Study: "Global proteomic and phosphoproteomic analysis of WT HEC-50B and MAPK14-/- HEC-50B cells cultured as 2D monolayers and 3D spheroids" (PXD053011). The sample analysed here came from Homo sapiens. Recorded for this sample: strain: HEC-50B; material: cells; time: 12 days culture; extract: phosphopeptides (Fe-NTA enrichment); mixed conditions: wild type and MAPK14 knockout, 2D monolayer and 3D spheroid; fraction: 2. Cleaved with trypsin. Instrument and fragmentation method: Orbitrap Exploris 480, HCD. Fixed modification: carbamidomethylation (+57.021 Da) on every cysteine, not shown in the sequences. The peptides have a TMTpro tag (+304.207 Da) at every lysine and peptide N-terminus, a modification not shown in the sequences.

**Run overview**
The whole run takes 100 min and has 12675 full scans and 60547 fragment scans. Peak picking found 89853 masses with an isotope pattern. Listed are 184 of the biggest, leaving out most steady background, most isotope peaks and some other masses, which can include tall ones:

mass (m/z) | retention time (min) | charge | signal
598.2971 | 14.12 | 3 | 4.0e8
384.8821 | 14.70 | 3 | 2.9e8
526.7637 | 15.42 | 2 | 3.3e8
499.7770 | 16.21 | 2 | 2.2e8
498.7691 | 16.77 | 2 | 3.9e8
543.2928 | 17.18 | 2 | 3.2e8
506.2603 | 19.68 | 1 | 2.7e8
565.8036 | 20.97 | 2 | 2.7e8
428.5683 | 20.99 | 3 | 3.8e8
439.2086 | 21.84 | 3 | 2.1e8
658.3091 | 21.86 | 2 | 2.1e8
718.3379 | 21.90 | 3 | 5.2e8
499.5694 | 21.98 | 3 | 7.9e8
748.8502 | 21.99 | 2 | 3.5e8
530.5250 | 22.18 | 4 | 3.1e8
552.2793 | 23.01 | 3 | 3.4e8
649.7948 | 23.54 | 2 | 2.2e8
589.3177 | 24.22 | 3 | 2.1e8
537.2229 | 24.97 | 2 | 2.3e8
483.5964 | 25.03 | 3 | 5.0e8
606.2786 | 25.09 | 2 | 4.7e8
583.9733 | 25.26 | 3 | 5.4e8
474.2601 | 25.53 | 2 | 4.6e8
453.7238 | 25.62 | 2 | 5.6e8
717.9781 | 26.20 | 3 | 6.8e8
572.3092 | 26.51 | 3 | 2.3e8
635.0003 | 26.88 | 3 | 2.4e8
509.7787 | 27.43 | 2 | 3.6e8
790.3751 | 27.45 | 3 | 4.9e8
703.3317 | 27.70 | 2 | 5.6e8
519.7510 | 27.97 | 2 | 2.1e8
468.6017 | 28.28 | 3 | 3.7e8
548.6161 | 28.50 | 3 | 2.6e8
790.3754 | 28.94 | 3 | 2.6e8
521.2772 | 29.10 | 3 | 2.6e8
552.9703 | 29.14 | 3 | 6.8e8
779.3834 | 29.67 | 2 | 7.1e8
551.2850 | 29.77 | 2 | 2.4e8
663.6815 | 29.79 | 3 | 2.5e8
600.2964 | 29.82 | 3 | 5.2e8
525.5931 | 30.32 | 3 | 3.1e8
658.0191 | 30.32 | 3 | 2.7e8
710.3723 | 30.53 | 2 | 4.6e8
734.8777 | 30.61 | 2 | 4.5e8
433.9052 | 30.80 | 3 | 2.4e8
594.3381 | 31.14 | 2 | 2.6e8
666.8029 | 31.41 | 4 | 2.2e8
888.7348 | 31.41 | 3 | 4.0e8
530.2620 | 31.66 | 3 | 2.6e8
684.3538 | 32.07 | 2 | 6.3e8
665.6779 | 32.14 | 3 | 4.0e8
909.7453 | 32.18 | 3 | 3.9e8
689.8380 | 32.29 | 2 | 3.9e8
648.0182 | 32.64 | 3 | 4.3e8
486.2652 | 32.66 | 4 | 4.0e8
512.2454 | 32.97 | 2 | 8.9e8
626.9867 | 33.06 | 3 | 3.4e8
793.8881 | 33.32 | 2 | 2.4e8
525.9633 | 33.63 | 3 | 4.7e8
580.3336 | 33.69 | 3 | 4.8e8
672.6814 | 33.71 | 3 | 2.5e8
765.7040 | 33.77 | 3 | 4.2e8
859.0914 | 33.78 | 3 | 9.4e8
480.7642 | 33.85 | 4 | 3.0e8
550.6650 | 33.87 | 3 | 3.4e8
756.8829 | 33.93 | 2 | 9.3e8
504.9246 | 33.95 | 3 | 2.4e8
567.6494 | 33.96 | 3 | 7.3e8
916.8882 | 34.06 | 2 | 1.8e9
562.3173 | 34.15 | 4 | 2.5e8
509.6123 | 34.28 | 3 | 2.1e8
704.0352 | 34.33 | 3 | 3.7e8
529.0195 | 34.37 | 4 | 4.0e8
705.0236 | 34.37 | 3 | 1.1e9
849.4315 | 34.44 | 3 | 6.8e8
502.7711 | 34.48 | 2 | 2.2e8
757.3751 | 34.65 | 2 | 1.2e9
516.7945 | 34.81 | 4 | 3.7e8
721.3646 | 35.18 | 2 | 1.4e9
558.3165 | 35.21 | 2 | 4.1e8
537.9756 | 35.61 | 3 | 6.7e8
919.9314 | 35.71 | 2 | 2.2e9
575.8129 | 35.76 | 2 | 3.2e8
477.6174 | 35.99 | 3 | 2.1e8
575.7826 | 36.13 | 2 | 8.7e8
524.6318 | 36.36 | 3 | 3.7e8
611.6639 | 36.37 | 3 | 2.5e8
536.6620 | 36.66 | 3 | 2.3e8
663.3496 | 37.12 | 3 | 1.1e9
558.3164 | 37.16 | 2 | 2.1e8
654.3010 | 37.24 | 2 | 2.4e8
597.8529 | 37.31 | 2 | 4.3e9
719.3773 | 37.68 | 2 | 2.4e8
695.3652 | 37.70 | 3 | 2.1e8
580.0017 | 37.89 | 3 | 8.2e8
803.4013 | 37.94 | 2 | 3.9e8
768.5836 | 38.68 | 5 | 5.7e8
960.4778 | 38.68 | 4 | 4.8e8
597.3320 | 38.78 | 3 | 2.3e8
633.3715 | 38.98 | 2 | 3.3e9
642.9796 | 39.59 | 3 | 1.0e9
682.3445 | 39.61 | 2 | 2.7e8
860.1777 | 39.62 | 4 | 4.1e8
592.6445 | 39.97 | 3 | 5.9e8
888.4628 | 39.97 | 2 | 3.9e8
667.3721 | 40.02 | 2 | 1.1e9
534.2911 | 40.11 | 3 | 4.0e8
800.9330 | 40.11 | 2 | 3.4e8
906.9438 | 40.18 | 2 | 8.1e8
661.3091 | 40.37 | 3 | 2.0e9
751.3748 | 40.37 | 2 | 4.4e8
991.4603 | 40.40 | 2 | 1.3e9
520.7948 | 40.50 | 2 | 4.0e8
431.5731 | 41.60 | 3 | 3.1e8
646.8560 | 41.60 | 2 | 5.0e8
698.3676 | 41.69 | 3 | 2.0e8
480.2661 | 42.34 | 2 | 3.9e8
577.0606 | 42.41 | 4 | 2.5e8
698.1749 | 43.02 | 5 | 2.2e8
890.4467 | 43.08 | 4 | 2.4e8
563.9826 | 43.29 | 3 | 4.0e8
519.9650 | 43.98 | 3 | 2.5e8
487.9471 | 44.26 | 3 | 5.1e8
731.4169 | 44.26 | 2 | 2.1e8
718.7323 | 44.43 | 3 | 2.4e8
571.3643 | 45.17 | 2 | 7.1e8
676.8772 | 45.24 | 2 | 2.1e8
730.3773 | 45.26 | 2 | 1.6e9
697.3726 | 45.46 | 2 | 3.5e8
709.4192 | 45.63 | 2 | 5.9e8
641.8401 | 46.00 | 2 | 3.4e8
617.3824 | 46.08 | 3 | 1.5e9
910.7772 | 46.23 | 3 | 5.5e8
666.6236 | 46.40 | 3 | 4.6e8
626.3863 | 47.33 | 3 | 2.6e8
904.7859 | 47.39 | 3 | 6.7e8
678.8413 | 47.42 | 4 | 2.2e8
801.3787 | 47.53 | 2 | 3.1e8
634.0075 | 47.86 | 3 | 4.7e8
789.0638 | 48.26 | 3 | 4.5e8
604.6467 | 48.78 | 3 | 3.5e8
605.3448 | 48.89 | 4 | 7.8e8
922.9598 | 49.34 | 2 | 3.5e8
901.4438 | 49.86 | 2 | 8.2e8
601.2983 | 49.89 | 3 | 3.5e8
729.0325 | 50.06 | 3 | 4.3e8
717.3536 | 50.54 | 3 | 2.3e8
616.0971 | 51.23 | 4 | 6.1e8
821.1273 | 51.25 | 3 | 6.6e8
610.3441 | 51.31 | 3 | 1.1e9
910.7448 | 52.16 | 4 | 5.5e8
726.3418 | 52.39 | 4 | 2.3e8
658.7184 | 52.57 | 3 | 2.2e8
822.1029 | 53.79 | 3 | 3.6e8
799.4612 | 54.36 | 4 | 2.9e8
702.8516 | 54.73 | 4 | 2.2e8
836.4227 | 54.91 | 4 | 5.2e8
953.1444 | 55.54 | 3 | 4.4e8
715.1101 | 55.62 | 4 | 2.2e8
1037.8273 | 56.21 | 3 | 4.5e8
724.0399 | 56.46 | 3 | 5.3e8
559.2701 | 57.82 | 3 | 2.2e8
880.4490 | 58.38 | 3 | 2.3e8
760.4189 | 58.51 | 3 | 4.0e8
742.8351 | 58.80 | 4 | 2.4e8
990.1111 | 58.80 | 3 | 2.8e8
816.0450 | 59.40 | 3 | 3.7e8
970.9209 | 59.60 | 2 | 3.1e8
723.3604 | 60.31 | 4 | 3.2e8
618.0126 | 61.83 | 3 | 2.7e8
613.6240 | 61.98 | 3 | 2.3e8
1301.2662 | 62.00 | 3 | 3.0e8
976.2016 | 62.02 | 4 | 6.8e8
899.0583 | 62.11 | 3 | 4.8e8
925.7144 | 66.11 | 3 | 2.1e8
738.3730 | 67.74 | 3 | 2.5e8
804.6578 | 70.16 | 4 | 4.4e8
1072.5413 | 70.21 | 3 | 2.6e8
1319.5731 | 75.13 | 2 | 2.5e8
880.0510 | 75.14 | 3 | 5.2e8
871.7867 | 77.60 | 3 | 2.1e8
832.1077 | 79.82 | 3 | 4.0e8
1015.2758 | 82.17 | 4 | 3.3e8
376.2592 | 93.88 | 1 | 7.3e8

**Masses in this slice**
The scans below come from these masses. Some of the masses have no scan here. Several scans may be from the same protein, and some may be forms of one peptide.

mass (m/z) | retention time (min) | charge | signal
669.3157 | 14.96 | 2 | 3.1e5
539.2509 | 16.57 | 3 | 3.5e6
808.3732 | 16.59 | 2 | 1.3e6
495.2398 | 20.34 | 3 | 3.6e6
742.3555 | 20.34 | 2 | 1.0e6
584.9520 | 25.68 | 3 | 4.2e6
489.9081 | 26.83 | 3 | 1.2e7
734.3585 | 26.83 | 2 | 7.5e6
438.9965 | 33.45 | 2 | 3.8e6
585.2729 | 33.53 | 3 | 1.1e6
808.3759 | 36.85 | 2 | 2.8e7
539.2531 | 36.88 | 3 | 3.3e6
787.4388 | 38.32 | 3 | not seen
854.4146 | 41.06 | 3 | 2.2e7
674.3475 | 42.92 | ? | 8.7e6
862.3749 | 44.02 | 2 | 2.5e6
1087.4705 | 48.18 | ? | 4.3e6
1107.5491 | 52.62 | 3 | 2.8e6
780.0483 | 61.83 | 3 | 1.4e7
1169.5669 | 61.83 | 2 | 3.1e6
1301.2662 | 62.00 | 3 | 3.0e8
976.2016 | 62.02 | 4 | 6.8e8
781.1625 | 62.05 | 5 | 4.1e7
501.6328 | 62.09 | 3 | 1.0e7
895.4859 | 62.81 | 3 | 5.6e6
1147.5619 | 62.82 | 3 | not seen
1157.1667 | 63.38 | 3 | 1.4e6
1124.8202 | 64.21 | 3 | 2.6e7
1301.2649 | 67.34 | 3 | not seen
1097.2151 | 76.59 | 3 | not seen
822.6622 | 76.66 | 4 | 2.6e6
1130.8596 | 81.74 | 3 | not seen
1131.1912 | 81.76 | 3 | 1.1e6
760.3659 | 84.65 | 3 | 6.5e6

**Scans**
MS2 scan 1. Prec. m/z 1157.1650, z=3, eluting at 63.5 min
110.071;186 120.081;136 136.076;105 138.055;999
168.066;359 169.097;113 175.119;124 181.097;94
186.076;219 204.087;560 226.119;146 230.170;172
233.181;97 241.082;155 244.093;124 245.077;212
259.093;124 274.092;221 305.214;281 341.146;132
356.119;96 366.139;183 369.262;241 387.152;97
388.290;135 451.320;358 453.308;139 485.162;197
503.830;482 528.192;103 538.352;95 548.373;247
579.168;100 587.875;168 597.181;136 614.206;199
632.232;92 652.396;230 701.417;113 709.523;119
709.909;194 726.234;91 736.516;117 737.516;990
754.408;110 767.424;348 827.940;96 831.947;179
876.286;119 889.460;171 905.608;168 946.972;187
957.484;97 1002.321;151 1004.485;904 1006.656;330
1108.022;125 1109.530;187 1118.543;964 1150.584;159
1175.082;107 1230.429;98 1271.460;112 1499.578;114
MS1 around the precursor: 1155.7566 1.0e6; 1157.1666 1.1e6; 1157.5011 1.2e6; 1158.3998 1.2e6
Top candidate: KPATPAEDDEDDDIDLFGS[Phospho]DNEEED
Confidence in the match: almost certain
Source protein: Elongation factor 1-delta (EEF1D, P29692)
Matched peaks:
- b1, 737.516
- b1 2+, 369.262
- b3, 905.608
- b3 2+, 453.308
- b4, 1006.656
- b4 2+, 503.830
- b6 2+, 587.875
- b7 2+, 652.396
- b8 2+, 709.909
- b9 2+, 767.424
- b10 2+, 831.947
- b11 2+, 889.460
- b12 2+, 946.972
- b13 2+, 1004.485
- b15 2+, 1118.543
- b16 2+, 1175.082
- y2-H2O, 245.077
- y8-H3PO4, 876.286
- b15-H2O 2+, 1109.530
- a1, 709.523
- int PA, 169.097
- int EE-H2O, 241.082
- int NE, 244.093
- int EE, 259.093
- int PAEDD, 528.192
- imm(F), 120.081
- intact tag, 305.214

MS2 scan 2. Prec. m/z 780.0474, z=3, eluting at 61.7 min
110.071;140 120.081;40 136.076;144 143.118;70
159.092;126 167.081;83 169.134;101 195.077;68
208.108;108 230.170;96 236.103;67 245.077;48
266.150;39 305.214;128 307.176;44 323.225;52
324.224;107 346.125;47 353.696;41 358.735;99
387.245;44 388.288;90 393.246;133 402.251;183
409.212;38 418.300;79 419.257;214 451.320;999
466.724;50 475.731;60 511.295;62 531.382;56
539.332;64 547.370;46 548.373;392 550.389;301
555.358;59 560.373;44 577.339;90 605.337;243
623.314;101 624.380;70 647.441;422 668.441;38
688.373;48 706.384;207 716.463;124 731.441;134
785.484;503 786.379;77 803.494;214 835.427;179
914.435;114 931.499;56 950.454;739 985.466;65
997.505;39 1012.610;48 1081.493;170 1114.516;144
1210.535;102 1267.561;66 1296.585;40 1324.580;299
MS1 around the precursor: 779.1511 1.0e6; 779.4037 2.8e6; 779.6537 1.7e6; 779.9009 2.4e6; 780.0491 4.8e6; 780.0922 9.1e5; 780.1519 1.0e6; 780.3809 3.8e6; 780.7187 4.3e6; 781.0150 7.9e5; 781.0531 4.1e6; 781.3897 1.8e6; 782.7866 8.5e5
Top candidate: NWTEDMEGGISS[Phospho]PVK
Confidence in the match: almost certain
Source protein: Nuclear factor 1 C-type (NFIC, P08651)
Matched peaks:
- y1, 451.320
- y2, 550.389
- y3, 647.441
- y3 2+, 324.224
- b1, 419.257
- b2, 605.337
- b3, 706.384
- b4, 835.427
- b5, 950.454
- b6, 1081.493
- b7, 1210.535
- b8, 1267.561
- b9, 1324.580
- y4-H3PO4, 716.463
- y4-H3PO4 2+, 358.735
- y5-H3PO4, 803.494
- y5-H3PO4 2+, 402.251
- b3-H2O, 688.373
- a2, 577.339
- a9, 1296.585
- int ED, 245.077
- int TED, 346.125
- imm(W), 159.092
- intact tag, 305.214

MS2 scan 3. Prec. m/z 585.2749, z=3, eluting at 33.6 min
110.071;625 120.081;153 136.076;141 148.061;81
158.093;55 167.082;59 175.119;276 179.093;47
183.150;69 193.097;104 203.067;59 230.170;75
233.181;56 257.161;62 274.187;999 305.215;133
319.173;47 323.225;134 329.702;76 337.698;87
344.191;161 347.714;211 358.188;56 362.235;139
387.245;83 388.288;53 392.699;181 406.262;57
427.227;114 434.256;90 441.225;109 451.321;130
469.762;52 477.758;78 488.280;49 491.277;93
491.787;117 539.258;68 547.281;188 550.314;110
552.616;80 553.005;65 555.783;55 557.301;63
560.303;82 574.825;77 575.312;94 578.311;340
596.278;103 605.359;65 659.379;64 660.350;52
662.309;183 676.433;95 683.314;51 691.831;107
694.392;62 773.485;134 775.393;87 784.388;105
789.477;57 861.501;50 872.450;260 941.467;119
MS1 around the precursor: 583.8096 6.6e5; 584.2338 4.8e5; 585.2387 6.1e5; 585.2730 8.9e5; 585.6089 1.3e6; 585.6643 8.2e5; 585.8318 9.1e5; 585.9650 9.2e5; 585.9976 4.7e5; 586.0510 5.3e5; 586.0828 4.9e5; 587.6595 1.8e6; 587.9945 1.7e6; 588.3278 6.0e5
Top candidate: EGSHS[Phospho]PLDSADVR
Confidence in the match: almost certain
Source protein: G-protein-signaling modulator 1 (GPSM1, Q86YR5)
Matched peaks:
- y1, 175.119
- y2, 274.187
- y5, 547.281
- y6, 662.309
- y7, 775.393
- y8, 872.450
- b1, 434.256
- b2, 491.277
- b3, 578.311
- b4 2+, 358.188
- y1-NH3, 158.093
- y2-NH3, 257.161
- y9-H3PO4, 941.467
- b3-H2O, 560.303
- b5-H3PO4, 784.388
- b5-H3PO4 2+, 392.699
- b6-H3PO4 2+, 441.225
- b11-H3PO4 2+, 691.831
- a1, 406.262
- a3, 550.314
- parent-H3PO4 3+, 552.616
- int DS, 203.067
- imm(H), 110.071
- intact tag, 305.215

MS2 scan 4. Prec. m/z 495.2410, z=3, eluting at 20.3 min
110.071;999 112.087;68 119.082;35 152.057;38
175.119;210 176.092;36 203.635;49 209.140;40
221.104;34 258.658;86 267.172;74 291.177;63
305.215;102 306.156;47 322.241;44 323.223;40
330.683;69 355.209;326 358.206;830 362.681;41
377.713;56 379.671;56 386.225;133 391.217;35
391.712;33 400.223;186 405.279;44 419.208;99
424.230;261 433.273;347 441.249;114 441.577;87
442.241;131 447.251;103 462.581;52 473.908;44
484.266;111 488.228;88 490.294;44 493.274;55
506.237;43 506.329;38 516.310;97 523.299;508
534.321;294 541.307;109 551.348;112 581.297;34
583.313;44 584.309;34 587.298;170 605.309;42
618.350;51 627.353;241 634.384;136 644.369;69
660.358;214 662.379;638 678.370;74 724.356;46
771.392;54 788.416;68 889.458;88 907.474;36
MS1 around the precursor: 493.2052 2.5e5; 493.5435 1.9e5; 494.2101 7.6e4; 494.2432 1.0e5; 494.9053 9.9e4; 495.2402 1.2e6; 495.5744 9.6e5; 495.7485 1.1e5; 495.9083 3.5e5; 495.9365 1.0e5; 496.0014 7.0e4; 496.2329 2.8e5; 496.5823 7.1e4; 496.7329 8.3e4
Top candidate: QTQHVS[Phospho]PM[Oxidation]R
Confidence in the match: almost certain
Source protein: Elongation factor 1-delta (EEF1D, P29692)
Matched peaks:
- y1, 175.119
- y3, 419.208
- b1, 433.273
- b2, 534.321
- b3, 662.379
- b4 2+, 400.223
- y3-CH4SO, 355.209
- y4-H3PO4, 488.228
- y5-H3PO4, 587.298
- y6-H3PO4, 724.356
- y6-H3PO4 2+, 362.681
- b2-H2O, 516.310
- b3-H2O, 644.369
- b4-H2O 2+, 391.217
- b4-NH3 2+, 391.712
- b5-NH3 2+, 441.249
- b6-H3PO4 2+, 484.266
- a1, 405.279
- a2, 506.329
- a3, 634.384
- parent-H3PO4 3+, 462.581
- parent-CH4SO 3+, 473.908
- imm(H), 110.071
- imm(R-NH3), 112.087
- intact tag, 305.215

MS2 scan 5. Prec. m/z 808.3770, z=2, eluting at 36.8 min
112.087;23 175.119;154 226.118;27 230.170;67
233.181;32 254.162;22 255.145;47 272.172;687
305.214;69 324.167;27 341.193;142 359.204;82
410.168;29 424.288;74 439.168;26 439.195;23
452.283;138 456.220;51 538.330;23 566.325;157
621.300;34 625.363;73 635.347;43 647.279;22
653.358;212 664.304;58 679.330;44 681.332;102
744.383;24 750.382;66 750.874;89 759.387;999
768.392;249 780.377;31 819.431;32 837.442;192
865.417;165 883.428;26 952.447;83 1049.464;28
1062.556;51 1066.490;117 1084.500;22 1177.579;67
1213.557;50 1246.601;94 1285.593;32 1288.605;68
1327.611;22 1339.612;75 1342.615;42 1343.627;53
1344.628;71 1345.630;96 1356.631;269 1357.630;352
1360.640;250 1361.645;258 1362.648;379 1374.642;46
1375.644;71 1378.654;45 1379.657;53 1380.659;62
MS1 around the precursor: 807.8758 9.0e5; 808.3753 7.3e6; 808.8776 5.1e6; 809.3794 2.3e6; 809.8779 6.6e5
Top candidate: FNSPSPQDS[Phospho]PR
Confidence in the match: almost certain
Source protein: Nuclear factor 1 C-type (NFIC, P08651)
Matched peaks:
- y1, 175.119
- y2, 272.172
- y3, 439.168
- b1, 452.283
- b2, 566.325
- b3, 653.358
- b5, 837.442
- b7, 1062.556
- b8, 1177.579
- y2-H2O, 254.162
- y2-NH3, 255.145
- y3-H3PO4, 341.193
- y4-H3PO4, 456.220
- y6-H3PO4, 681.332
- y8-H3PO4, 865.417
- y9-H3PO4, 952.447
- y10-H3PO4, 1066.490
- b3-H2O, 635.347
- b5-H2O, 819.431
- b9-H3PO4, 1246.601
- a1, 424.288
- a2, 538.330
- a3, 625.363
- parent-H3PO4 2+, 759.387
- int PQ, 226.118
- imm(R-NH3), 112.087
- intact tag, 305.214

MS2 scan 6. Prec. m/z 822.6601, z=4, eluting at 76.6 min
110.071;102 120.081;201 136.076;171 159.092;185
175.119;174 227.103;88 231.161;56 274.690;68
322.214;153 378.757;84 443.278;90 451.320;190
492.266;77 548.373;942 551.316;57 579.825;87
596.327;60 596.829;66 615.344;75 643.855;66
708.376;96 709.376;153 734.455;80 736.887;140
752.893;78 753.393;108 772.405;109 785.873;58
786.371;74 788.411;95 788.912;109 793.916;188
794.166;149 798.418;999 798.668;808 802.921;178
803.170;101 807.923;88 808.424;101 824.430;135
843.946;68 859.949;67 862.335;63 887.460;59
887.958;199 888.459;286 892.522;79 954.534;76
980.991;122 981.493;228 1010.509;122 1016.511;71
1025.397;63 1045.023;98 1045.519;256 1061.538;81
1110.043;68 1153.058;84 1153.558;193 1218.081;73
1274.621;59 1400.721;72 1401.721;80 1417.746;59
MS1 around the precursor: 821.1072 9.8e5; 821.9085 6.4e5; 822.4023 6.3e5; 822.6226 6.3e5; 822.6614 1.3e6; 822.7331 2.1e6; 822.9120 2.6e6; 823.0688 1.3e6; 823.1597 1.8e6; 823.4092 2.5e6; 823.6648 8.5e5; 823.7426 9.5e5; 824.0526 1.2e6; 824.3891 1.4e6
Top candidate: RLS[Phospho]LESEGAGEGAAASPELSALEEAFRR
Confidence in the match: almost certain
Source protein: Tubulin polymerization-promoting protein (TPPP, O94811)
Matched peaks:
- y1, 175.119
- y10 2+, 596.327
- y12, 1417.746
- y12 2+, 709.376
- y13 2+, 752.893
- y14 2+, 788.411
- y17 2+, 887.958
- y19 2+, 980.991
- y20 2+, 1016.511
- y21 2+, 1045.023
- y23 2+, 1153.058
- b1 2+, 231.161
- b5 2+, 492.266
- b12 2+, 785.873
- y9-NH3, 1061.538
- y12-NH3, 1400.721
- b3-H3PO4 2+, 322.214
- b4-H3PO4 2+, 378.757
- b5-H3PO4 2+, 443.278
- b7-H3PO4 2+, 551.316
- b8-H3PO4 2+, 579.825
- b9-H3PO4 2+, 615.344
- b10-H3PO4 2+, 643.855
- b11-H3PO4 2+, 708.376
- b12-H3PO4 2+, 736.887
- b13-H3PO4 2+, 772.405
- b14-H3PO4 2+, 807.923
- imm(F), 120.081
- y10 2+ iso1, 596.829
- y13 2+ iso1, 753.393
- b12 2+ iso1, 786.371
- y14 2+ iso1, 788.912
- b14-H3PO4 2+ iso1, 808.424
- y17 2+ iso1, 888.459
- y19 2+ iso1, 981.493
- y23 2+ iso1, 1153.558
- y12-NH3 iso1, 1401.721

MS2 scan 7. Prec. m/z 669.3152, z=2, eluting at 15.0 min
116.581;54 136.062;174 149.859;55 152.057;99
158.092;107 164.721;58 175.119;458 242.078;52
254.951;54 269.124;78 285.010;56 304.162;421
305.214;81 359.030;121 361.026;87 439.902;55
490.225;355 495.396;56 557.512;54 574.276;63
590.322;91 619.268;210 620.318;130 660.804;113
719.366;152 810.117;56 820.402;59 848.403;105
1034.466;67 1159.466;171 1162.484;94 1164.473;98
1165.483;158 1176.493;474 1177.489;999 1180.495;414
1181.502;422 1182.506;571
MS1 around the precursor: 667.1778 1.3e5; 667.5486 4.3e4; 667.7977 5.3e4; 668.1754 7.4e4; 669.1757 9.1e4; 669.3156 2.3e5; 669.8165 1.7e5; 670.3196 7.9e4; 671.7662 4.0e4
Top candidate: NGNEEGEER
Confidence in the match: almost certain
Source protein: BOS complex subunit NOMO1 (NOMO1, Q15155) (or a close relative)
Matched peaks:
- y1, 175.119
- y2, 304.162
- y4, 490.225
- y5, 619.268
- b3, 590.322
- b4, 719.366
- b5, 848.403
- b7, 1034.466
- y1-NH3, 158.092
- parent-NH3 2+, 660.804
- intact tag, 305.214

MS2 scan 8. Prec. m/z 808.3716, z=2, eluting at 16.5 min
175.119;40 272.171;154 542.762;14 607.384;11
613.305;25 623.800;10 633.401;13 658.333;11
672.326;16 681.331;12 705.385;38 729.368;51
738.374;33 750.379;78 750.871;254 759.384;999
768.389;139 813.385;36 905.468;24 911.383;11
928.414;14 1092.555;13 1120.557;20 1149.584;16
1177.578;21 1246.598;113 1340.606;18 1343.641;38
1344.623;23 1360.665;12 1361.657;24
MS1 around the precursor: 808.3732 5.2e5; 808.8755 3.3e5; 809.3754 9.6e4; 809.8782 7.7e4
Top candidate: ERDAEQSGS[Phospho]PR
Confidence in the match: almost certain
Source protein: Nuclear factor 1 C-type (NFIC, P08651)
Matched peaks:
- y1, 175.119
- y2, 272.171
- b3, 705.385
- b5, 905.468
- b7, 1120.557
- b8, 1177.578
- y6-H3PO4, 613.305
- y8-H3PO4, 813.385
- y9-H3PO4, 928.414
- y10-H3PO4 2+, 542.762
- b9-H3PO4, 1246.598
- b9-H3PO4 2+, 623.800
- b10-H3PO4, 1343.641
- b10-H3PO4 2+, 672.326
- a7, 1092.555
- a8, 1149.584
- parent-H3PO4 2+, 759.384

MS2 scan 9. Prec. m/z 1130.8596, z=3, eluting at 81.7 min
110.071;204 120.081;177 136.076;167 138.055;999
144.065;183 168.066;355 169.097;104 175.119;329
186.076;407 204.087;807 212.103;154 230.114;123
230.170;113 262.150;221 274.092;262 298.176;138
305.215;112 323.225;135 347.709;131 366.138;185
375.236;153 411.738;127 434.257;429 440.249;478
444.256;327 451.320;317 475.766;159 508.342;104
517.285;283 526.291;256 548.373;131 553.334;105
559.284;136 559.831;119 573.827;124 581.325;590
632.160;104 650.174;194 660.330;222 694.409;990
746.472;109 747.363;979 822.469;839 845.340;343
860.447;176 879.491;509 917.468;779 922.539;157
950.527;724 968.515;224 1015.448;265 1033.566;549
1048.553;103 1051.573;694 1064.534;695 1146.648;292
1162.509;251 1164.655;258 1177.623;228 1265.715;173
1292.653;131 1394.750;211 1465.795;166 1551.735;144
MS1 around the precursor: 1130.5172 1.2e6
Top candidate: EFLQGATITEACDGSDDIFGLSTDS[Phospho]LSR via the M+1 peak
Confidence in the match: almost certain
Source protein: Rab-3A-interacting protein (RAB3IP, Q96QF0)
Matched peaks:
- y1, 175.119
- y2, 262.150
- y3, 375.236
- y7, 845.340
- y9, 1015.448
- y10, 1162.509
- b1, 434.257
- b2, 581.325
- b3, 694.409
- b4, 822.469
- b5, 879.491
- b6, 950.527
- b7, 1051.573
- b8, 1164.655
- b9, 1265.715
- b10, 1394.750
- b11, 1465.795
- y4-H3PO4, 444.256
- y5-H3PO4, 559.284
- y6-H3PO4, 660.330
- y7-H3PO4, 747.363
- y8-H3PO4, 860.447
- y9-H3PO4, 917.468
- y10-H3PO4, 1064.534
- y11-H3PO4, 1177.623
- y12-H3PO4, 1292.653
- y15-H3PO4, 1551.735
- b7-H2O, 1033.566
- b8-H2O, 1146.648
- a2, 553.334
- a6, 922.539
- int GAT-H2O, 212.103
- int GAT, 230.114
- imm(F), 120.081
- intact tag, 305.215

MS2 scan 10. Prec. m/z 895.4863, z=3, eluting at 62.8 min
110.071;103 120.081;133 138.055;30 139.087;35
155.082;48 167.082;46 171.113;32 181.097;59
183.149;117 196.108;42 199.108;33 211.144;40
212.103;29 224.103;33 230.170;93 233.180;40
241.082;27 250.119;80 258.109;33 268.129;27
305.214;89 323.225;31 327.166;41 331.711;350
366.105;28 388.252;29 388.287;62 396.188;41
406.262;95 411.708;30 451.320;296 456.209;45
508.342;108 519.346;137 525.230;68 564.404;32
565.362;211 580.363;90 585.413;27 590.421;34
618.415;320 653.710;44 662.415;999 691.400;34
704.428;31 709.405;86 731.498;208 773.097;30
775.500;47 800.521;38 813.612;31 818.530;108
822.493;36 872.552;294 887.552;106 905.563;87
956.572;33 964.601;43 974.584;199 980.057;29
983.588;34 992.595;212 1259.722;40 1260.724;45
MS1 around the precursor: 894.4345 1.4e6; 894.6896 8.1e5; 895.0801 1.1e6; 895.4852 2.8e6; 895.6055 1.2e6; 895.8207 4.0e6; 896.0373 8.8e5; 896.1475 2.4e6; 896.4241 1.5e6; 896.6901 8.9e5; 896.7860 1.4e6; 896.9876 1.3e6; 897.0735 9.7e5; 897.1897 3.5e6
Top candidate: TLVLSSSPTS[Phospho]PTQEPLPGGK
Confidence in the match: more likely than not
Close rivals: TLVLSSSPT[Phospho]SPTQEPLPGGK (less likely); TLVLSSSPTSPT[Phospho]QEPLPGGK (less likely)
Source protein: Rab-3A-interacting protein (RAB3IP, Q96QF0)
Matched peaks, taking the likeliest candidate:
- y1, 451.320
- y2, 508.342
- y3, 565.362
- y4, 662.415
- y4 2+, 331.711
- y5, 775.500
- y5 2+, 388.252
- y6, 872.552
- b1, 406.262
- b2, 519.346
- b3, 618.415
- b4, 731.498
- b5, 818.530
- b6, 905.563
- b7, 992.595
- y7-H2O, 983.588
- b5-H2O, 800.521
- b6-H2O, 887.552
- b7-H2O, 974.584
- b10-H3PO4, 1259.722
- a3, 590.421
- a7, 964.601
- int PG, 155.082
- int PT-CO, 171.113
- int PT-H2O, 181.097
- int PL-CO, 183.149
- int PT, 199.108
- int PL, 211.144
- int PGG, 212.103
- int QE, 258.109
- int PTQ, 327.166
- int PTS[Phospho], 366.105
- int PTQE, 456.209
- intact tag, 305.214
- b10-H3PO4 iso1, 1260.724

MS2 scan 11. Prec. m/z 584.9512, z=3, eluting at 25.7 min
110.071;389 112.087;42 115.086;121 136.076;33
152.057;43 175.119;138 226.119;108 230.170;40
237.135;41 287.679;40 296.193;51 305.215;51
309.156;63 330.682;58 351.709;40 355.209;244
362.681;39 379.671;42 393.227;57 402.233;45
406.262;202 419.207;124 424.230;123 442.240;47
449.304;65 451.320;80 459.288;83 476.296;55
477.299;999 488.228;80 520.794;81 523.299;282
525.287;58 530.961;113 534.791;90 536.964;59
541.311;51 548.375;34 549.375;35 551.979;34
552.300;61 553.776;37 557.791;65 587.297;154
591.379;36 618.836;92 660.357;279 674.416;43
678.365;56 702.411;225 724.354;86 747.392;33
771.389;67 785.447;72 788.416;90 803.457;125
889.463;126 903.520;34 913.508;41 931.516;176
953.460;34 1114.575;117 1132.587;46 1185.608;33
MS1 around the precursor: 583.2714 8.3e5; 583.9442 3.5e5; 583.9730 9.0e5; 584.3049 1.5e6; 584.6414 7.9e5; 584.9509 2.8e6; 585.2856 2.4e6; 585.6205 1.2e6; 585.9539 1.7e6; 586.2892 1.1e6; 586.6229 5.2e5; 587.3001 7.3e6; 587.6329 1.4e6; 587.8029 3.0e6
Against scan 4, this peptide measures about 269.13 Da heavier. The peaks in common include scan 4's y1 and y3. Moved by the same mass, divided by the ion's charge: scan 4's b1 to 702.411 (b4 here), b2 to 803.457 (b5 here), b3 to 931.516 (b6 here), b4 2+ to 534.791 (b7 2+ here).
Top candidate: TAPQTQHVS[Phospho]PM[Oxidation]R
Confidence in the match: almost certain
Source protein: Elongation factor 1-delta (EEF1D, P29692)
Matched peaks:
- y1, 175.119
- y3, 419.207
- b1, 406.262
- b2, 477.299
- b4, 702.411
- b5, 803.457
- b6, 931.516
- b7 2+, 534.791
- y3-CH4SO, 355.209
- y4-H3PO4, 488.228
- y5-H3PO4, 587.297
- y6-H3PO4, 724.354
- y6-H3PO4 2+, 362.681
- y8-H3PO4, 953.460
- b2-H2O, 459.288
- b5-H2O, 785.447
- b6-H2O, 913.508
- b9-H3PO4 2+, 618.836
- a2, 449.304
- a4, 674.416
- a6, 903.520
- int PQ, 226.119
- int HV, 237.135
- imm(H), 110.071
- imm(R-NH3), 112.087
- intact tag, 305.215

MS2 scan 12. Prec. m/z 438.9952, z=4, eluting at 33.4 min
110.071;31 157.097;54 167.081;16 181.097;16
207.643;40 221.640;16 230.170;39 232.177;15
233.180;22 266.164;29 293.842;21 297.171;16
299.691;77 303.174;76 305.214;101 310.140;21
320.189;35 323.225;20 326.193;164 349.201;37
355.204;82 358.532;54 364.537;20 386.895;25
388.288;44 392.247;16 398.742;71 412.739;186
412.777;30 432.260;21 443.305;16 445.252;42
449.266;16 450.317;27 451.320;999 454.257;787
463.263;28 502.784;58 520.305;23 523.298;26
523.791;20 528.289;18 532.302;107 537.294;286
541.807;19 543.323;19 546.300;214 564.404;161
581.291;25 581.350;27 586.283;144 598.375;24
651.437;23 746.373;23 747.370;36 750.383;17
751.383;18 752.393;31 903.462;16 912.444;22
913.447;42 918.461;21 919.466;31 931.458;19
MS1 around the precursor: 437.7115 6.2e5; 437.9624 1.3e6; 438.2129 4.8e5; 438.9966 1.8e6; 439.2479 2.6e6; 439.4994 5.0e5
Top candidate: HRPET[Phospho]PSIK
Confidence in the match: almost certain
Source protein: PH and SEC7 domain-containing protein 3 (PSD3, Q9NYI0)
Matched peaks:
- y1, 451.320
- y2, 564.404
- y3, 651.437
- b1 2+, 221.640
- b2, 598.375
- b2 2+, 299.691
- b4 2+, 412.739
- b2-NH3, 581.350
- b5-H3PO4 2+, 454.257
- b6-H3PO4 2+, 502.784
- b7-H3PO4 2+, 546.300
- b7-H2O 2+, 586.283
- imm(H), 110.071
- intact tag, 305.214

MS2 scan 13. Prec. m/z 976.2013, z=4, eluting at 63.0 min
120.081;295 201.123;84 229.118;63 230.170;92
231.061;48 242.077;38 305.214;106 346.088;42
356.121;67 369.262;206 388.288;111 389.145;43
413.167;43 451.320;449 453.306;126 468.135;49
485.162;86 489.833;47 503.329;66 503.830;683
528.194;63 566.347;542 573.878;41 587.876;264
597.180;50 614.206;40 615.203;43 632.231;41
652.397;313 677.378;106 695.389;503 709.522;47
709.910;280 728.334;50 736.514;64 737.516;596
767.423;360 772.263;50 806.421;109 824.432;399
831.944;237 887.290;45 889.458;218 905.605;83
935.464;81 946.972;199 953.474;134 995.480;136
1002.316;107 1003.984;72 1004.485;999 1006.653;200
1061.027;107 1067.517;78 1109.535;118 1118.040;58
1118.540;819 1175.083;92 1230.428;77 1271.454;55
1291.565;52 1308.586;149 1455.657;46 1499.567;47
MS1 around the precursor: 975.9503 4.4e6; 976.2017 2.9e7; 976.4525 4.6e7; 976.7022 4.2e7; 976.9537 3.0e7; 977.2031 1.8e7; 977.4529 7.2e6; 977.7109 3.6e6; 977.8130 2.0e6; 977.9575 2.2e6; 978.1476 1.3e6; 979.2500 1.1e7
Against scan 1, this peptide measures about 432.30 Da heavier. The peaks in common include scan 1's b8 2+, b9 2+, b10 2+, b11 2+, b12 2+, b13 2+, b15 2+ and b16 2+.
Top candidate: KPATPAEDDEDDDIDLFGS[Phospho]DNEEEDK
Confidence in the match: almost certain
Source protein: Elongation factor 1-delta (EEF1D, P29692)
Matched peaks:
- y1, 451.320
- y2, 566.347
- y3, 695.389
- y4, 824.432
- y5, 953.474
- y6, 1067.517
- b1, 737.516
- b1 2+, 369.262
- b3, 905.605
- b3 2+, 453.306
- b4, 1006.653
- b4 2+, 503.830
- b6 2+, 587.876
- b7 2+, 652.397
- b8 2+, 709.910
- b9 2+, 767.423
- b10 2+, 831.944
- b11 2+, 889.458
- b12 2+, 946.972
- b13 2+, 1004.485
- b14 2+, 1061.027
- b15 2+, 1118.540
- b16 2+, 1175.083
- y3-H2O, 677.378
- y4-H2O, 806.421
- y5-H2O, 935.464
- y9-H3PO4, 1308.586
- y10-H3PO4, 1455.657
- y10-H3PO4 2+, 728.334
- b13-H2O 2+, 995.480
- b15-H2O 2+, 1109.535
- a1, 709.522
- int DI-CO, 201.123
- int DI, 229.118
- int DD, 231.061
- int DDD, 346.088
- int PAED, 413.167
- int PAEDD, 528.194
- imm(F), 120.081
- intact tag, 305.214

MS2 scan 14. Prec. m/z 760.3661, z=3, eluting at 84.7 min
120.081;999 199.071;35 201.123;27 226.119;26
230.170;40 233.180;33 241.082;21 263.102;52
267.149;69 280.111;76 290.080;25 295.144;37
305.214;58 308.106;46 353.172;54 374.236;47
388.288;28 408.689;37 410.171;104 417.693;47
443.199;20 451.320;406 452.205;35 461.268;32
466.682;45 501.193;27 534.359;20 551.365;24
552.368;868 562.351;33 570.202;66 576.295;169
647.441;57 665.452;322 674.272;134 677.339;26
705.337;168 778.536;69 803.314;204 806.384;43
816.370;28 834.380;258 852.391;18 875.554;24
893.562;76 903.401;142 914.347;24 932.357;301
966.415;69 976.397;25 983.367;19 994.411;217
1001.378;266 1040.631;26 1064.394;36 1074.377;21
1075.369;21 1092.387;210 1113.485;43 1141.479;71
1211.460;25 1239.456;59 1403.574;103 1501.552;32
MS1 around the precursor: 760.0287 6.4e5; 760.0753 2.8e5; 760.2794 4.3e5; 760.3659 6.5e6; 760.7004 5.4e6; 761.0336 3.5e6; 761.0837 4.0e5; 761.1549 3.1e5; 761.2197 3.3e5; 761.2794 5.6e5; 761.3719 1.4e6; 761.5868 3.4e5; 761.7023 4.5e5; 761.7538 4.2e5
Top candidate: S[Phospho]SDEECFFDLLTK
Confidence in the match: highly likely
Close rivals: SS[Phospho]DEECFFDLLTK (less likely)
Source protein: G-protein-signaling modulator 1 (GPSM1, Q86YR5)
Matched peaks, taking the likeliest candidate:
- y1, 451.320
- y2, 552.368
- y3, 665.452
- y4, 778.536
- y5, 893.562
- y6, 1040.631
- b3, 674.272
- b4, 803.314
- b5, 932.357
- b6, 1092.387
- b7, 1239.456
- b9, 1501.552
- y2-H2O, 534.359
- y3-H2O, 647.441
- y5-H2O, 875.554
- b2-H3PO4, 461.268
- b3-H3PO4, 576.295
- b4-H3PO4, 705.337
- b5-H3PO4, 834.380
- b5-H2O, 914.347
- b6-H3PO4, 994.411
- b6-H2O, 1074.377
- b7-H3PO4, 1141.479
- b9-H3PO4, 1403.574
- a6, 1064.394
- a7, 1211.460
- int FD, 263.102
- int FF-CO, 267.149
- int CF-CO, 280.111
- int EC, 290.080
- int FF, 295.144
- int CF, 308.106
- int FFD, 410.171
- int CFFD, 570.202
- imm(F), 120.081
- intact tag, 305.214

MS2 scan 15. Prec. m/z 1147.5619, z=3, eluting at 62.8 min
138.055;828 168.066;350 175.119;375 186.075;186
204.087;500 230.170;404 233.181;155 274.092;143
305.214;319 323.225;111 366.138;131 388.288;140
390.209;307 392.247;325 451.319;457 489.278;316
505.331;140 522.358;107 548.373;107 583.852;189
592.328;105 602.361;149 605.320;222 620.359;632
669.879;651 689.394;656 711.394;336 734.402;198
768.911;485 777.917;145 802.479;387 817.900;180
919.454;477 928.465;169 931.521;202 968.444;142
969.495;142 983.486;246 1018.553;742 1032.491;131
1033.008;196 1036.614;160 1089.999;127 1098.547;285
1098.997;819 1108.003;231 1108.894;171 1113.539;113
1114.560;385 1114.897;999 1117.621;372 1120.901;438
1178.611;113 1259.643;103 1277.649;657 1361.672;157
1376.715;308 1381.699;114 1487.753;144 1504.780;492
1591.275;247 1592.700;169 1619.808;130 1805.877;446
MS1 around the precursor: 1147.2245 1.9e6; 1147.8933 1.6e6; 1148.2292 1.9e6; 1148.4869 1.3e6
Top candidate: SLDNKGDT[Phospho]DGEDQVCVSEISIVTNR via the M+1 peak
Confidence in the match: almost certain
Source protein: Aftiphilin (AFTPH, Q6ULP2)
Matched peaks:
- y1, 175.119
- y3, 390.209
- y4, 489.278
- y5, 602.361
- y6, 689.394
- y7, 802.479
- y8, 931.521
- y9, 1018.553
- y10, 1117.621
- y11, 1277.649
- y12, 1376.715
- y13, 1504.780
- y14, 1619.808
- y16, 1805.877
- b1, 392.247
- b2, 505.331
- b3, 620.359
- b4, 734.402
- b5 2+, 583.852
- b7 2+, 669.879
- b9 2+, 817.900
- b12 2+, 968.444
- y11-H2O, 1259.643
- y13-NH3, 1487.753
- y22-H3PO4 2+, 1361.672
- b8-H3PO4 2+, 711.394
- b9-H3PO4 2+, 768.911
- b12-H3PO4 2+, 919.454
- b13-H3PO4 2+, 983.486
- parent-H3PO4 3+, 1114.560
- intact tag, 305.214
- parent-H3PO4 3+ iso1, 1114.897

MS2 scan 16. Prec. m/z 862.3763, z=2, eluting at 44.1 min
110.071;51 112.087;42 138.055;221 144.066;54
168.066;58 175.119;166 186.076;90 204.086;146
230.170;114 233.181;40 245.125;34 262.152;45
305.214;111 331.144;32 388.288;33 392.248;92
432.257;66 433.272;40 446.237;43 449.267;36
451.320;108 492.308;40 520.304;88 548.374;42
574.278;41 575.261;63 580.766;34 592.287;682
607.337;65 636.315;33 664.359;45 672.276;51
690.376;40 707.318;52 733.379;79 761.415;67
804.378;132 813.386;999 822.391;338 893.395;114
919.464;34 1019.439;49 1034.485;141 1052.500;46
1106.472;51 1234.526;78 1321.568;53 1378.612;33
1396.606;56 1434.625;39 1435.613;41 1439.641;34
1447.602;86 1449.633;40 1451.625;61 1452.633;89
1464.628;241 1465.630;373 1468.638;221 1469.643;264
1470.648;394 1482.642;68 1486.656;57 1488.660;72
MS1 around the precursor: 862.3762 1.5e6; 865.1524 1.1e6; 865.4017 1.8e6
Top candidate: SGASGS[Phospho]WDCGLSR
Confidence in the match: almost certain
Source protein: Docking protein 1 (DOK1, Q99704)
Matched peaks:
- y1, 175.119
- y2, 262.152
- y4, 432.257
- y5, 592.287
- y6, 707.318
- y7, 893.395
- b1, 392.248
- b2, 449.267
- b3, 520.304
- b4, 607.337
- b5, 664.359
- y2-NH3, 245.125
- y5-H2O, 574.278
- y5-NH3, 575.261
- y9-H3PO4, 1019.439
- y10-H3PO4, 1106.472
- y12-H3PO4, 1234.526
- b6-H3PO4, 733.379
- b7-H3PO4, 919.464
- b8-H3PO4, 1034.485
- a3, 492.308
- parent-H3PO4 2+, 813.386
- int CGL, 331.144
- imm(R-NH3), 112.087
- intact tag, 305.214

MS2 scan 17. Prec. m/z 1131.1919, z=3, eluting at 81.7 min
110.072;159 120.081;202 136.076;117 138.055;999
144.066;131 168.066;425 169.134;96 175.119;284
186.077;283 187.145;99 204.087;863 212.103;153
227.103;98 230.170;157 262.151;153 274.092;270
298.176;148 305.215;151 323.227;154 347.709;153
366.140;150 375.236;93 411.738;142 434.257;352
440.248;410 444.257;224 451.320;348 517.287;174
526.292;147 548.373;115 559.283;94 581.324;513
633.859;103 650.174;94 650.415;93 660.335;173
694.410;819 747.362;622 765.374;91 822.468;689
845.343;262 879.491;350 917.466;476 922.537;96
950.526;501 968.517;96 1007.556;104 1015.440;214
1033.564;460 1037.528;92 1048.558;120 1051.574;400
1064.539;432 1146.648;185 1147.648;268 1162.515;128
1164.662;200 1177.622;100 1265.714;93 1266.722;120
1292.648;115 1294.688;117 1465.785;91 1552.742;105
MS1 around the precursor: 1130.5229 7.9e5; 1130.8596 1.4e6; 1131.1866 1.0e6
Top candidate: EFLQGATITEACDGSDDIFGLSTDS[Phospho]LSR via the M+2 peak
Confidence in the match: almost certain
Source protein: Rab-3A-interacting protein (RAB3IP, Q96QF0)
Matched peaks:
- y1, 175.119
- y2, 262.151
- y3, 375.236
- y7, 845.343
- y9, 1015.440
- y10, 1162.515
- b1, 434.257
- b2, 581.324
- b3, 694.410
- b4, 822.468
- b5, 879.491
- b6, 950.526
- b7, 1051.574
- b8, 1164.662
- b9, 1265.714
- b11, 1465.785
- y4-H3PO4, 444.257
- y5-H3PO4, 559.283
- y6-H3PO4, 660.335
- y7-H3PO4, 747.362
- y9-H3PO4, 917.466
- y10-H3PO4, 1064.539
- y11-H3PO4, 1177.622
- y12-H3PO4, 1292.648
- b7-H2O, 1033.564
- b8-H2O, 1146.648
- a6, 922.537
- imm(F), 120.081
- intact tag, 305.215
- b8-H2O iso1, 1147.648
- b9 iso1, 1266.722

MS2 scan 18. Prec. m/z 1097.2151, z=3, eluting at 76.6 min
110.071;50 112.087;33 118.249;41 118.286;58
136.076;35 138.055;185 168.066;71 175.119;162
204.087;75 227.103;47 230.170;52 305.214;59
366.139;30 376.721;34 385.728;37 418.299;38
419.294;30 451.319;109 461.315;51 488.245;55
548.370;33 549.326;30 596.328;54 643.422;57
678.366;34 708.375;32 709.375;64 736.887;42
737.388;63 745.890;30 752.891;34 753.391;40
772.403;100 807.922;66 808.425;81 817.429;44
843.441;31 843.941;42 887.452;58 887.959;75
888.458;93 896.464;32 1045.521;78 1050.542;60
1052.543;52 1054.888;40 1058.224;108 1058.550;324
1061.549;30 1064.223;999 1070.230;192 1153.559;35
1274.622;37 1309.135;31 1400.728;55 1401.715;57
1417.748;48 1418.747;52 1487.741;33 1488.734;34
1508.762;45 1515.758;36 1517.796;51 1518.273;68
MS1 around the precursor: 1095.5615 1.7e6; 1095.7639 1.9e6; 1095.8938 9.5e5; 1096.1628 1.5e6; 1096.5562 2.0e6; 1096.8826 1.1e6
Top candidate: RLS[Phospho]LESEGAGEGAAASPELSALEEAFRR via the M+2 peak
Confidence in the match: more likely than not
Close rivals: RLSLES[Phospho]EGAGEGAAASPELSALEEAFRR via the M+2 peak (less likely)
Source protein: Tubulin polymerization-promoting protein (TPPP, O94811)
Matched peaks, taking the likeliest candidate:
- y1, 175.119
- y4, 549.326
- y5, 678.366
- y10 2+, 596.328
- y12, 1417.748
- y12 2+, 709.375
- y13 2+, 752.891
- y17 2+, 887.959
- b1, 461.315
- y12-NH3, 1400.728
- y13-NH3, 1487.741
- b3-H3PO4, 643.422
- b6-H2O, 1052.543
- b11-H3PO4 2+, 708.375
- b12-H3PO4 2+, 736.887
- b13-H3PO4 2+, 772.403
- b14-H3PO4 2+, 807.922
- b15-H3PO4 2+, 843.441
- imm(R-NH3), 112.087
- intact tag, 305.214
- b12-H3PO4 2+ iso1, 737.388
- y13 2+ iso1, 753.391
- b14-H3PO4 2+ iso1, 808.425
- b15-H3PO4 2+ iso1, 843.941
- y17 2+ iso1, 888.458
- y12 iso1, 1418.747
- y13-NH3 iso1, 1488.734

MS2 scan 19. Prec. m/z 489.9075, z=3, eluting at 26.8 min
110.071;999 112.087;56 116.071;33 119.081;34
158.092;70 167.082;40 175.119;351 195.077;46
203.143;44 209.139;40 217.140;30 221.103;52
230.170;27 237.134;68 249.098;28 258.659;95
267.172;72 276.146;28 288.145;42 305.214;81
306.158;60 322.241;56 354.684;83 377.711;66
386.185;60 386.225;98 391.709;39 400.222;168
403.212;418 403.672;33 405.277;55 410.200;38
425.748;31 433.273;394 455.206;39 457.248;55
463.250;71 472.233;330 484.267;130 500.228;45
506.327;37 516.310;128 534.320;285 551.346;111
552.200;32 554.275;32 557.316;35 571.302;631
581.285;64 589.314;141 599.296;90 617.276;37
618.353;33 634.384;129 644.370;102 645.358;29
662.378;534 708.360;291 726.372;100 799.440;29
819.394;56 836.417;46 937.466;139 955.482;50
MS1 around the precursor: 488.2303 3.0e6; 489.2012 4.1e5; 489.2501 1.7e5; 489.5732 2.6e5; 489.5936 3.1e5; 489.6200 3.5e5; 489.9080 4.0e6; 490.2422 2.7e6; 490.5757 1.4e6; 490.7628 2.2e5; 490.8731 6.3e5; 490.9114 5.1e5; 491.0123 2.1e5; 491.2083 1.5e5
Relative to scan 4, the neutral mass is about 16.00 Da lighter. Recurring here: scan 4's b1, b2, b3, b4 2+ and y1. Shifted by that mass: that scan's y3 to 403.212.
Top candidate: QTQHVS[Phospho]PMR
Confidence in the match: almost certain
Source protein: Elongation factor 1-delta (EEF1D, P29692)
Matched peaks:
- y1, 175.119
- y2, 306.158
- y3, 403.212
- y6 2+, 403.672
- b1, 433.273
- b2, 534.320
- b3, 662.378
- b4, 799.440
- b4 2+, 400.222
- y1-NH3, 158.092
- y3-NH3, 386.185
- y4-H3PO4, 472.233
- y4-H2O, 552.200
- y5-H3PO4, 571.302
- y6-H3PO4, 708.360
- y6-H3PO4 2+, 354.684
- y7-H3PO4, 836.417
- y8-H3PO4, 937.466
- b2-H2O, 516.310
- b3-H2O, 644.370
- b3-NH3, 645.358
- b4-NH3 2+, 391.709
- b6-H3PO4 2+, 484.267
- a1, 405.277
- a2, 506.327
- a3, 634.384
- parent-H3PO4 3+, 457.248
- int HV-CO, 209.139
- int HV, 237.134
- imm(H), 110.071
- imm(R-NH3), 112.087
- intact tag, 305.214

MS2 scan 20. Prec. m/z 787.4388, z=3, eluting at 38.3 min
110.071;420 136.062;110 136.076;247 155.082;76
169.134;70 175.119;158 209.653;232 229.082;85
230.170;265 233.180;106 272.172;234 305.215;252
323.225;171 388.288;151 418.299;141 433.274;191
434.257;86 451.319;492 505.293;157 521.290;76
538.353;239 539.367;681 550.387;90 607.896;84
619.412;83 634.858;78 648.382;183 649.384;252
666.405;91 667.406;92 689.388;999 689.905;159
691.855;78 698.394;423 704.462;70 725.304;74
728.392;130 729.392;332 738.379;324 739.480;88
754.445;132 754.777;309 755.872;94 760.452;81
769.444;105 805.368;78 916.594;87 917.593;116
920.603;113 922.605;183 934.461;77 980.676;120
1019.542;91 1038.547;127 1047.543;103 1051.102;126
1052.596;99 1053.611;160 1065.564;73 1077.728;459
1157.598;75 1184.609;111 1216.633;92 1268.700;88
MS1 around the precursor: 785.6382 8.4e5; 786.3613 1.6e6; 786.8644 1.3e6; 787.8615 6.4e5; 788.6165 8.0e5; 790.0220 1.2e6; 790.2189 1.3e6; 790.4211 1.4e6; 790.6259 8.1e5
Top candidate: QS[Phospho]NSSSGLHPPKK via the M+1 peak
Confidence in the match: about even
Close rivals: QSNS[Phospho]SSGLHPPKK via the M+1 peak (less likely); QSNSS[Phospho]SGLHPPKK via the M+1 peak (less likely); QSNSSS[Phospho]GLHPPKK via the M+1 peak (less likely)
Source protein: DmX-like protein 1 (DMXL1, Q9Y485)
Matched peaks, taking the likeliest candidate:
- y1, 451.319
- y3, 980.676
- y4, 1077.728
- y4 2+, 539.367
- y5 2+, 607.896
- b1, 433.274
- b7-H3PO4, 934.461
- b8-H3PO4, 1047.543
- b9-H3PO4, 1184.609
- parent-H3PO4 3+, 754.445
- imm(H), 110.071
- intact tag, 305.215
- parent-H3PO4 3+ iso1, 754.777

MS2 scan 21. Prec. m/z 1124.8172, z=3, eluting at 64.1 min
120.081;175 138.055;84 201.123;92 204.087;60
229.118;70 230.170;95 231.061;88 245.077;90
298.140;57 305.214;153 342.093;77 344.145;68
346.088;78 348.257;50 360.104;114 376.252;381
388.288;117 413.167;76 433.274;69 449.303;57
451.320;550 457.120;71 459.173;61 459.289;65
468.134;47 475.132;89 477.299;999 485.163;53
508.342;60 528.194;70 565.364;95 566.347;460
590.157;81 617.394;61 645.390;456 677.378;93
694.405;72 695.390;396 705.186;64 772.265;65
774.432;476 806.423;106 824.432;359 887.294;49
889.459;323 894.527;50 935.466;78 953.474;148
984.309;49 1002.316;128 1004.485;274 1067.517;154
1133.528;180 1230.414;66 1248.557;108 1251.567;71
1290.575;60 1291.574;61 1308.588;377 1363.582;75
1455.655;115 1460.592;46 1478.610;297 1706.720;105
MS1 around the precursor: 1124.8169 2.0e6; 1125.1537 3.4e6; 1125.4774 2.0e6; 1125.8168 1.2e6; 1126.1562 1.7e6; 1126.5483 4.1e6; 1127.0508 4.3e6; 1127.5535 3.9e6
Compared with scan 13, this peptide measures about 529.35 Da lighter. Recurring here: that scan's y1, y2, y3, y4, y5 and y6. Moved by the same mass: scan 13's b3 to 376.252 (b1 here), b4 to 477.299 (b2 here).
Top candidate: ATPAEDDEDDDIDLFGS[Phospho]DNEEEDK
Confidence in the match: almost certain
Source protein: Elongation factor 1-delta (EEF1D, P29692)
Matched peaks:
- y1, 451.320
- y2, 566.347
- y3, 695.390
- y4, 824.432
- y5, 953.474
- y6, 1067.517
- b1, 376.252
- b2, 477.299
- b4, 645.390
- b5, 774.432
- b6, 889.459
- b7, 1004.485
- b8, 1133.528
- b9, 1248.557
- b10, 1363.582
- b11, 1478.610
- b13, 1706.720
- y3-H2O, 677.378
- y4-H2O, 806.423
- y5-H2O, 935.466
- y8-H3PO4, 1251.567
- y9-H3PO4, 1308.588
- y10-H3PO4, 1455.655
- b2-H2O, 459.289
- b11-H2O, 1460.592
- a1, 348.257
- a2, 449.303
- a4, 617.394
- int DI-CO, 201.123
- int DI, 229.118
- int DD, 231.061
- int ED, 245.077
- int PAE, 298.140
- int EDD-H2O, 342.093
- int DDI, 344.145
- int DDD, 346.088
- int EDD, 360.104
- int PAED, 413.167
- int DDDI, 459.173
- int DDED, 475.132
- int PAEDD, 528.194
- imm(F), 120.081
- intact tag, 305.214

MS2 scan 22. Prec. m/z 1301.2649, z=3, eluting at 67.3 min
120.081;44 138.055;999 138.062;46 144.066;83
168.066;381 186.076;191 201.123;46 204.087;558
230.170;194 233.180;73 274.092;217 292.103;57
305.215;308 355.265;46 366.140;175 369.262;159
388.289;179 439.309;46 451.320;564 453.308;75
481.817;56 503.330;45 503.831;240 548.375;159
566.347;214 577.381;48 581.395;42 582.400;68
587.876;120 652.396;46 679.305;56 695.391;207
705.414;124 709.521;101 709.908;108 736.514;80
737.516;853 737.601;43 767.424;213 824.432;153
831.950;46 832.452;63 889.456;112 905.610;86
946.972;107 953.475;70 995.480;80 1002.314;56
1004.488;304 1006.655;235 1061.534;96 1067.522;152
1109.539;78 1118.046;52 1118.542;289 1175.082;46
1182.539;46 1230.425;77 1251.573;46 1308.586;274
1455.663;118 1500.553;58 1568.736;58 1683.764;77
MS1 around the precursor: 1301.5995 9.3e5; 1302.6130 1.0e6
Same neutral mass as scan 13, at another charge, but 4 min later. The peaks in common include that scan's b15 2+, b16 2+, y1, y2, y3, y4, y5 and y6.
Top candidate: KPATPAEDDEDDDIDLFGS[Phospho]DNEEEDK
Confidence in the match: almost certain
Source protein: Elongation factor 1-delta (EEF1D, P29692)
Matched peaks:
- y1, 451.320
- y2, 566.347
- y3, 695.391
- y4, 824.432
- y5, 953.475
- y6, 1067.522
- y7, 1182.539
- b1, 737.516
- b1 2+, 369.262
- b3, 905.610
- b3 2+, 453.308
- b4, 1006.655
- b4 2+, 503.831
- b6 2+, 587.876
- b7 2+, 652.396
- b8 2+, 709.908
- b9 2+, 767.424
- b10 2+, 831.950
- b11 2+, 889.456
- b12 2+, 946.972
- b13 2+, 1004.488
- b15 2+, 1118.542
- b16 2+, 1175.082
- y8-H3PO4, 1251.573
- y9-H3PO4, 1308.586
- y10-H3PO4, 1455.663
- y11-H3PO4, 1568.736
- y12-H3PO4, 1683.764
- b13-H2O 2+, 995.480
- b15-H2O 2+, 1109.539
- a1, 709.521
- imm(F), 120.081
- intact tag, 305.215
- b10 2+ iso1, 832.452

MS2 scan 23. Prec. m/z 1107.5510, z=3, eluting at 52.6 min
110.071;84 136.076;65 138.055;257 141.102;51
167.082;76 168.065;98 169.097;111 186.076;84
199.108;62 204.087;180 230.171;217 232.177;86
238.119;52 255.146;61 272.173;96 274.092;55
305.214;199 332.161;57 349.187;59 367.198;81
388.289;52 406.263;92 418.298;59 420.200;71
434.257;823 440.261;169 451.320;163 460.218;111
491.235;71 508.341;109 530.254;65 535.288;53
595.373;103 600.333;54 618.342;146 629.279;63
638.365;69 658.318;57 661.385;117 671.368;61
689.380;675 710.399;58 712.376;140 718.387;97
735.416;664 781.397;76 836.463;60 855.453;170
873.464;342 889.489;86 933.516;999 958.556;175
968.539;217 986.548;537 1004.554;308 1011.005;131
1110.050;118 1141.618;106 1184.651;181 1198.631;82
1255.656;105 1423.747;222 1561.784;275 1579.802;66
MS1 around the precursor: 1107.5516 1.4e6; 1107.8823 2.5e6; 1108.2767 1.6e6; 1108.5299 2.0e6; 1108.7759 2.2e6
Top candidate: EPSAPSIPTPAYQSS[Phospho]PAGGHAPTPPTPAPR
Confidence in the match: highly likely
Close rivals: EPSAPSIPTPAYQS[Phospho]SPAGGHAPTPPTPAPR (less likely)
Source protein: Programmed cell death 6-interacting protein (PDCD6IP, Q8WUM4)
Matched peaks, taking the likeliest candidate:
- y2, 272.173
- y4, 440.261
- y6, 638.365
- y7, 735.416
- y8, 836.463
- y9, 933.516
- y10, 1004.554
- y11, 1141.618
- y12, 1198.631
- y13, 1255.656
- y15, 1423.747
- y15 2+, 712.376
- b1, 434.257
- b3, 618.342
- b4, 689.380
- b6, 873.464
- b7, 986.548
- b9, 1184.651
- y2-NH3, 255.146
- y7-NH3, 718.387
- y17-H3PO4, 1579.802
- b3-H2O, 600.333
- b4-H2O, 671.368
- b6-H2O, 855.453
- b7-H2O, 968.539
- b20-H3PO4 2+, 1110.050
- a1, 406.263
- a4, 661.385
- a7, 958.556
- int AP-CO, 141.102
- int AP, 169.097
- int PT, 199.108
- int PAY, 332.161
- int PTPA, 367.198
- int PAGGH, 420.200
- int PAYQ, 460.218
- int PAGGHA, 491.235
- int PTPAYQ, 658.318
- imm(H), 110.071
- imm(Y), 136.076
- intact tag, 305.214

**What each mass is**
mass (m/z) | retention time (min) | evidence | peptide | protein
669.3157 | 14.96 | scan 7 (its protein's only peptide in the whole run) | NGNEEGEER | NOMO1 (or a close relative) (rests on one peptide)
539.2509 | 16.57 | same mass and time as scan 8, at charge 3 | ERDAEQSGS[Phospho]PR | NFIC
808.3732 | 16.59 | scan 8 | ERDAEQSGS[Phospho]PR | NFIC
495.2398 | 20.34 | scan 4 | QTQHVS[Phospho]PM[Oxidation]R | EEF1D
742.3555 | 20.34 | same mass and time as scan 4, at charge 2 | QTQHVS[Phospho]PM[Oxidation]R | EEF1D
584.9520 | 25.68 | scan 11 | TAPQTQHVS[Phospho]PM[Oxidation]R | EEF1D
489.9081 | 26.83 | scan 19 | QTQHVS[Phospho]PMR | EEF1D
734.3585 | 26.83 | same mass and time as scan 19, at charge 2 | QTQHVS[Phospho]PMR | EEF1D
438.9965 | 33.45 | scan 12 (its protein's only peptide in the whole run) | HRPET[Phospho]PSIK | PSD3 (rests on one peptide)
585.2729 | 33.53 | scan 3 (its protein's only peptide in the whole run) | EGSHS[Phospho]PLDSADVR | GPSM1 (rests on one peptide)
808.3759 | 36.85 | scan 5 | FNSPSPQDS[Phospho]PR | NFIC
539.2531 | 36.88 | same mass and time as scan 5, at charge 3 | FNSPSPQDS[Phospho]PR | NFIC
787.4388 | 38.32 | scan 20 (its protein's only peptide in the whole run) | QS[Phospho]NSSSGLHPPKK via the M+1 peak (site uncertain) | DMXL1 (rests on one peptide)
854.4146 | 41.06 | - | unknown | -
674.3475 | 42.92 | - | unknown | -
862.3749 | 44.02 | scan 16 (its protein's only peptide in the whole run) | SGASGS[Phospho]WDCGLSR | DOK1 (rests on one peptide)
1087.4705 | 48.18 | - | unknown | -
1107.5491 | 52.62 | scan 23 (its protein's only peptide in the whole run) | EPSAPSIPTPAYQSS[Phospho]PAGGHAPTPPTPAPR (site uncertain) | PDCD6IP (rests on one peptide)
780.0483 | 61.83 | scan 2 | NWTEDMEGGISS[Phospho]PVK | NFIC
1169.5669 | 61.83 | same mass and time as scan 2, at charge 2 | NWTEDMEGGISS[Phospho]PVK | NFIC
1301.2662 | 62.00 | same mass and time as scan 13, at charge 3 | KPATPAEDDEDDDIDLFGS[Phospho]DNEEEDK | EEF1D
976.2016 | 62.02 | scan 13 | KPATPAEDDEDDDIDLFGS[Phospho]DNEEEDK | EEF1D
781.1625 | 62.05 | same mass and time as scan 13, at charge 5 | KPATPAEDDEDDDIDLFGS[Phospho]DNEEEDK | EEF1D
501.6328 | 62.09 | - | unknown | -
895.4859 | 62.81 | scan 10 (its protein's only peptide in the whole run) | TLVLSSSPTS[Phospho]PTQEPLPGGK (site uncertain) | RAB3IP (rests on one peptide)
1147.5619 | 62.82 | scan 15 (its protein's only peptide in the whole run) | SLDNKGDT[Phospho]DGEDQVCVSEISIVTNR via the M+1 peak | AFTPH (rests on one peptide)
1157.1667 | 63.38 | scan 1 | KPATPAEDDEDDDIDLFGS[Phospho]DNEEED | EEF1D
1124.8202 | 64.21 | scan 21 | ATPAEDDEDDDIDLFGS[Phospho]DNEEEDK | EEF1D
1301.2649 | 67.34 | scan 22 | KPATPAEDDEDDDIDLFGS[Phospho]DNEEEDK | EEF1D
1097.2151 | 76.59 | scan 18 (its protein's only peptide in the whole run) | RLS[Phospho]LESEGAGEGAAASPELSALEEAFRR via the M+2 peak (site uncertain) | TPPP (rests on one peptide)
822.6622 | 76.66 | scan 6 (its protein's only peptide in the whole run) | RLS[Phospho]LESEGAGEGAAASPELSALEEAFRR | TPPP (rests on one peptide)
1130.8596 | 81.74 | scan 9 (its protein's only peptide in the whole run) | EFLQGATITEACDGSDDIFGLSTDS[Phospho]LSR via the M+1 peak | RAB3IP (rests on one peptide)
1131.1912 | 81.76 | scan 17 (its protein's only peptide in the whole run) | EFLQGATITEACDGSDDIFGLSTDS[Phospho]LSR via the M+2 peak | RAB3IP (rests on one peptide)
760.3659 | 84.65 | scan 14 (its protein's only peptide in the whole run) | S[Phospho]SDEECFFDLLTK (site uncertain) | GPSM1 (rests on one peptide)

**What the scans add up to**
- Scans 1, 4, 11, 13, 19, 21 and 22: 5 peptides of Elongation factor 1-delta (EEF1D, P29692). These scans cover residues 125-136 and 144-169 of its 281 residues.
- Scans 2, 5 and 8: 3 peptides of Nuclear factor 1 C-type (NFIC, P08651). These scans cover residues 186-196, 312-326 and 335-345 of its 508 residues.
- Scans 3 and 14: 2 peptides of G-protein-signaling modulator 1 (GPSM1, Q86YR5). These scans cover residues 467-479 and 492-504 of its 675 residues.
- Scans 9, 10 and 17: 2 peptides of Rab-3A-interacting protein (RAB3IP, Q96QF0). These scans cover residues 133-160 and 257-276 of its 476 residues.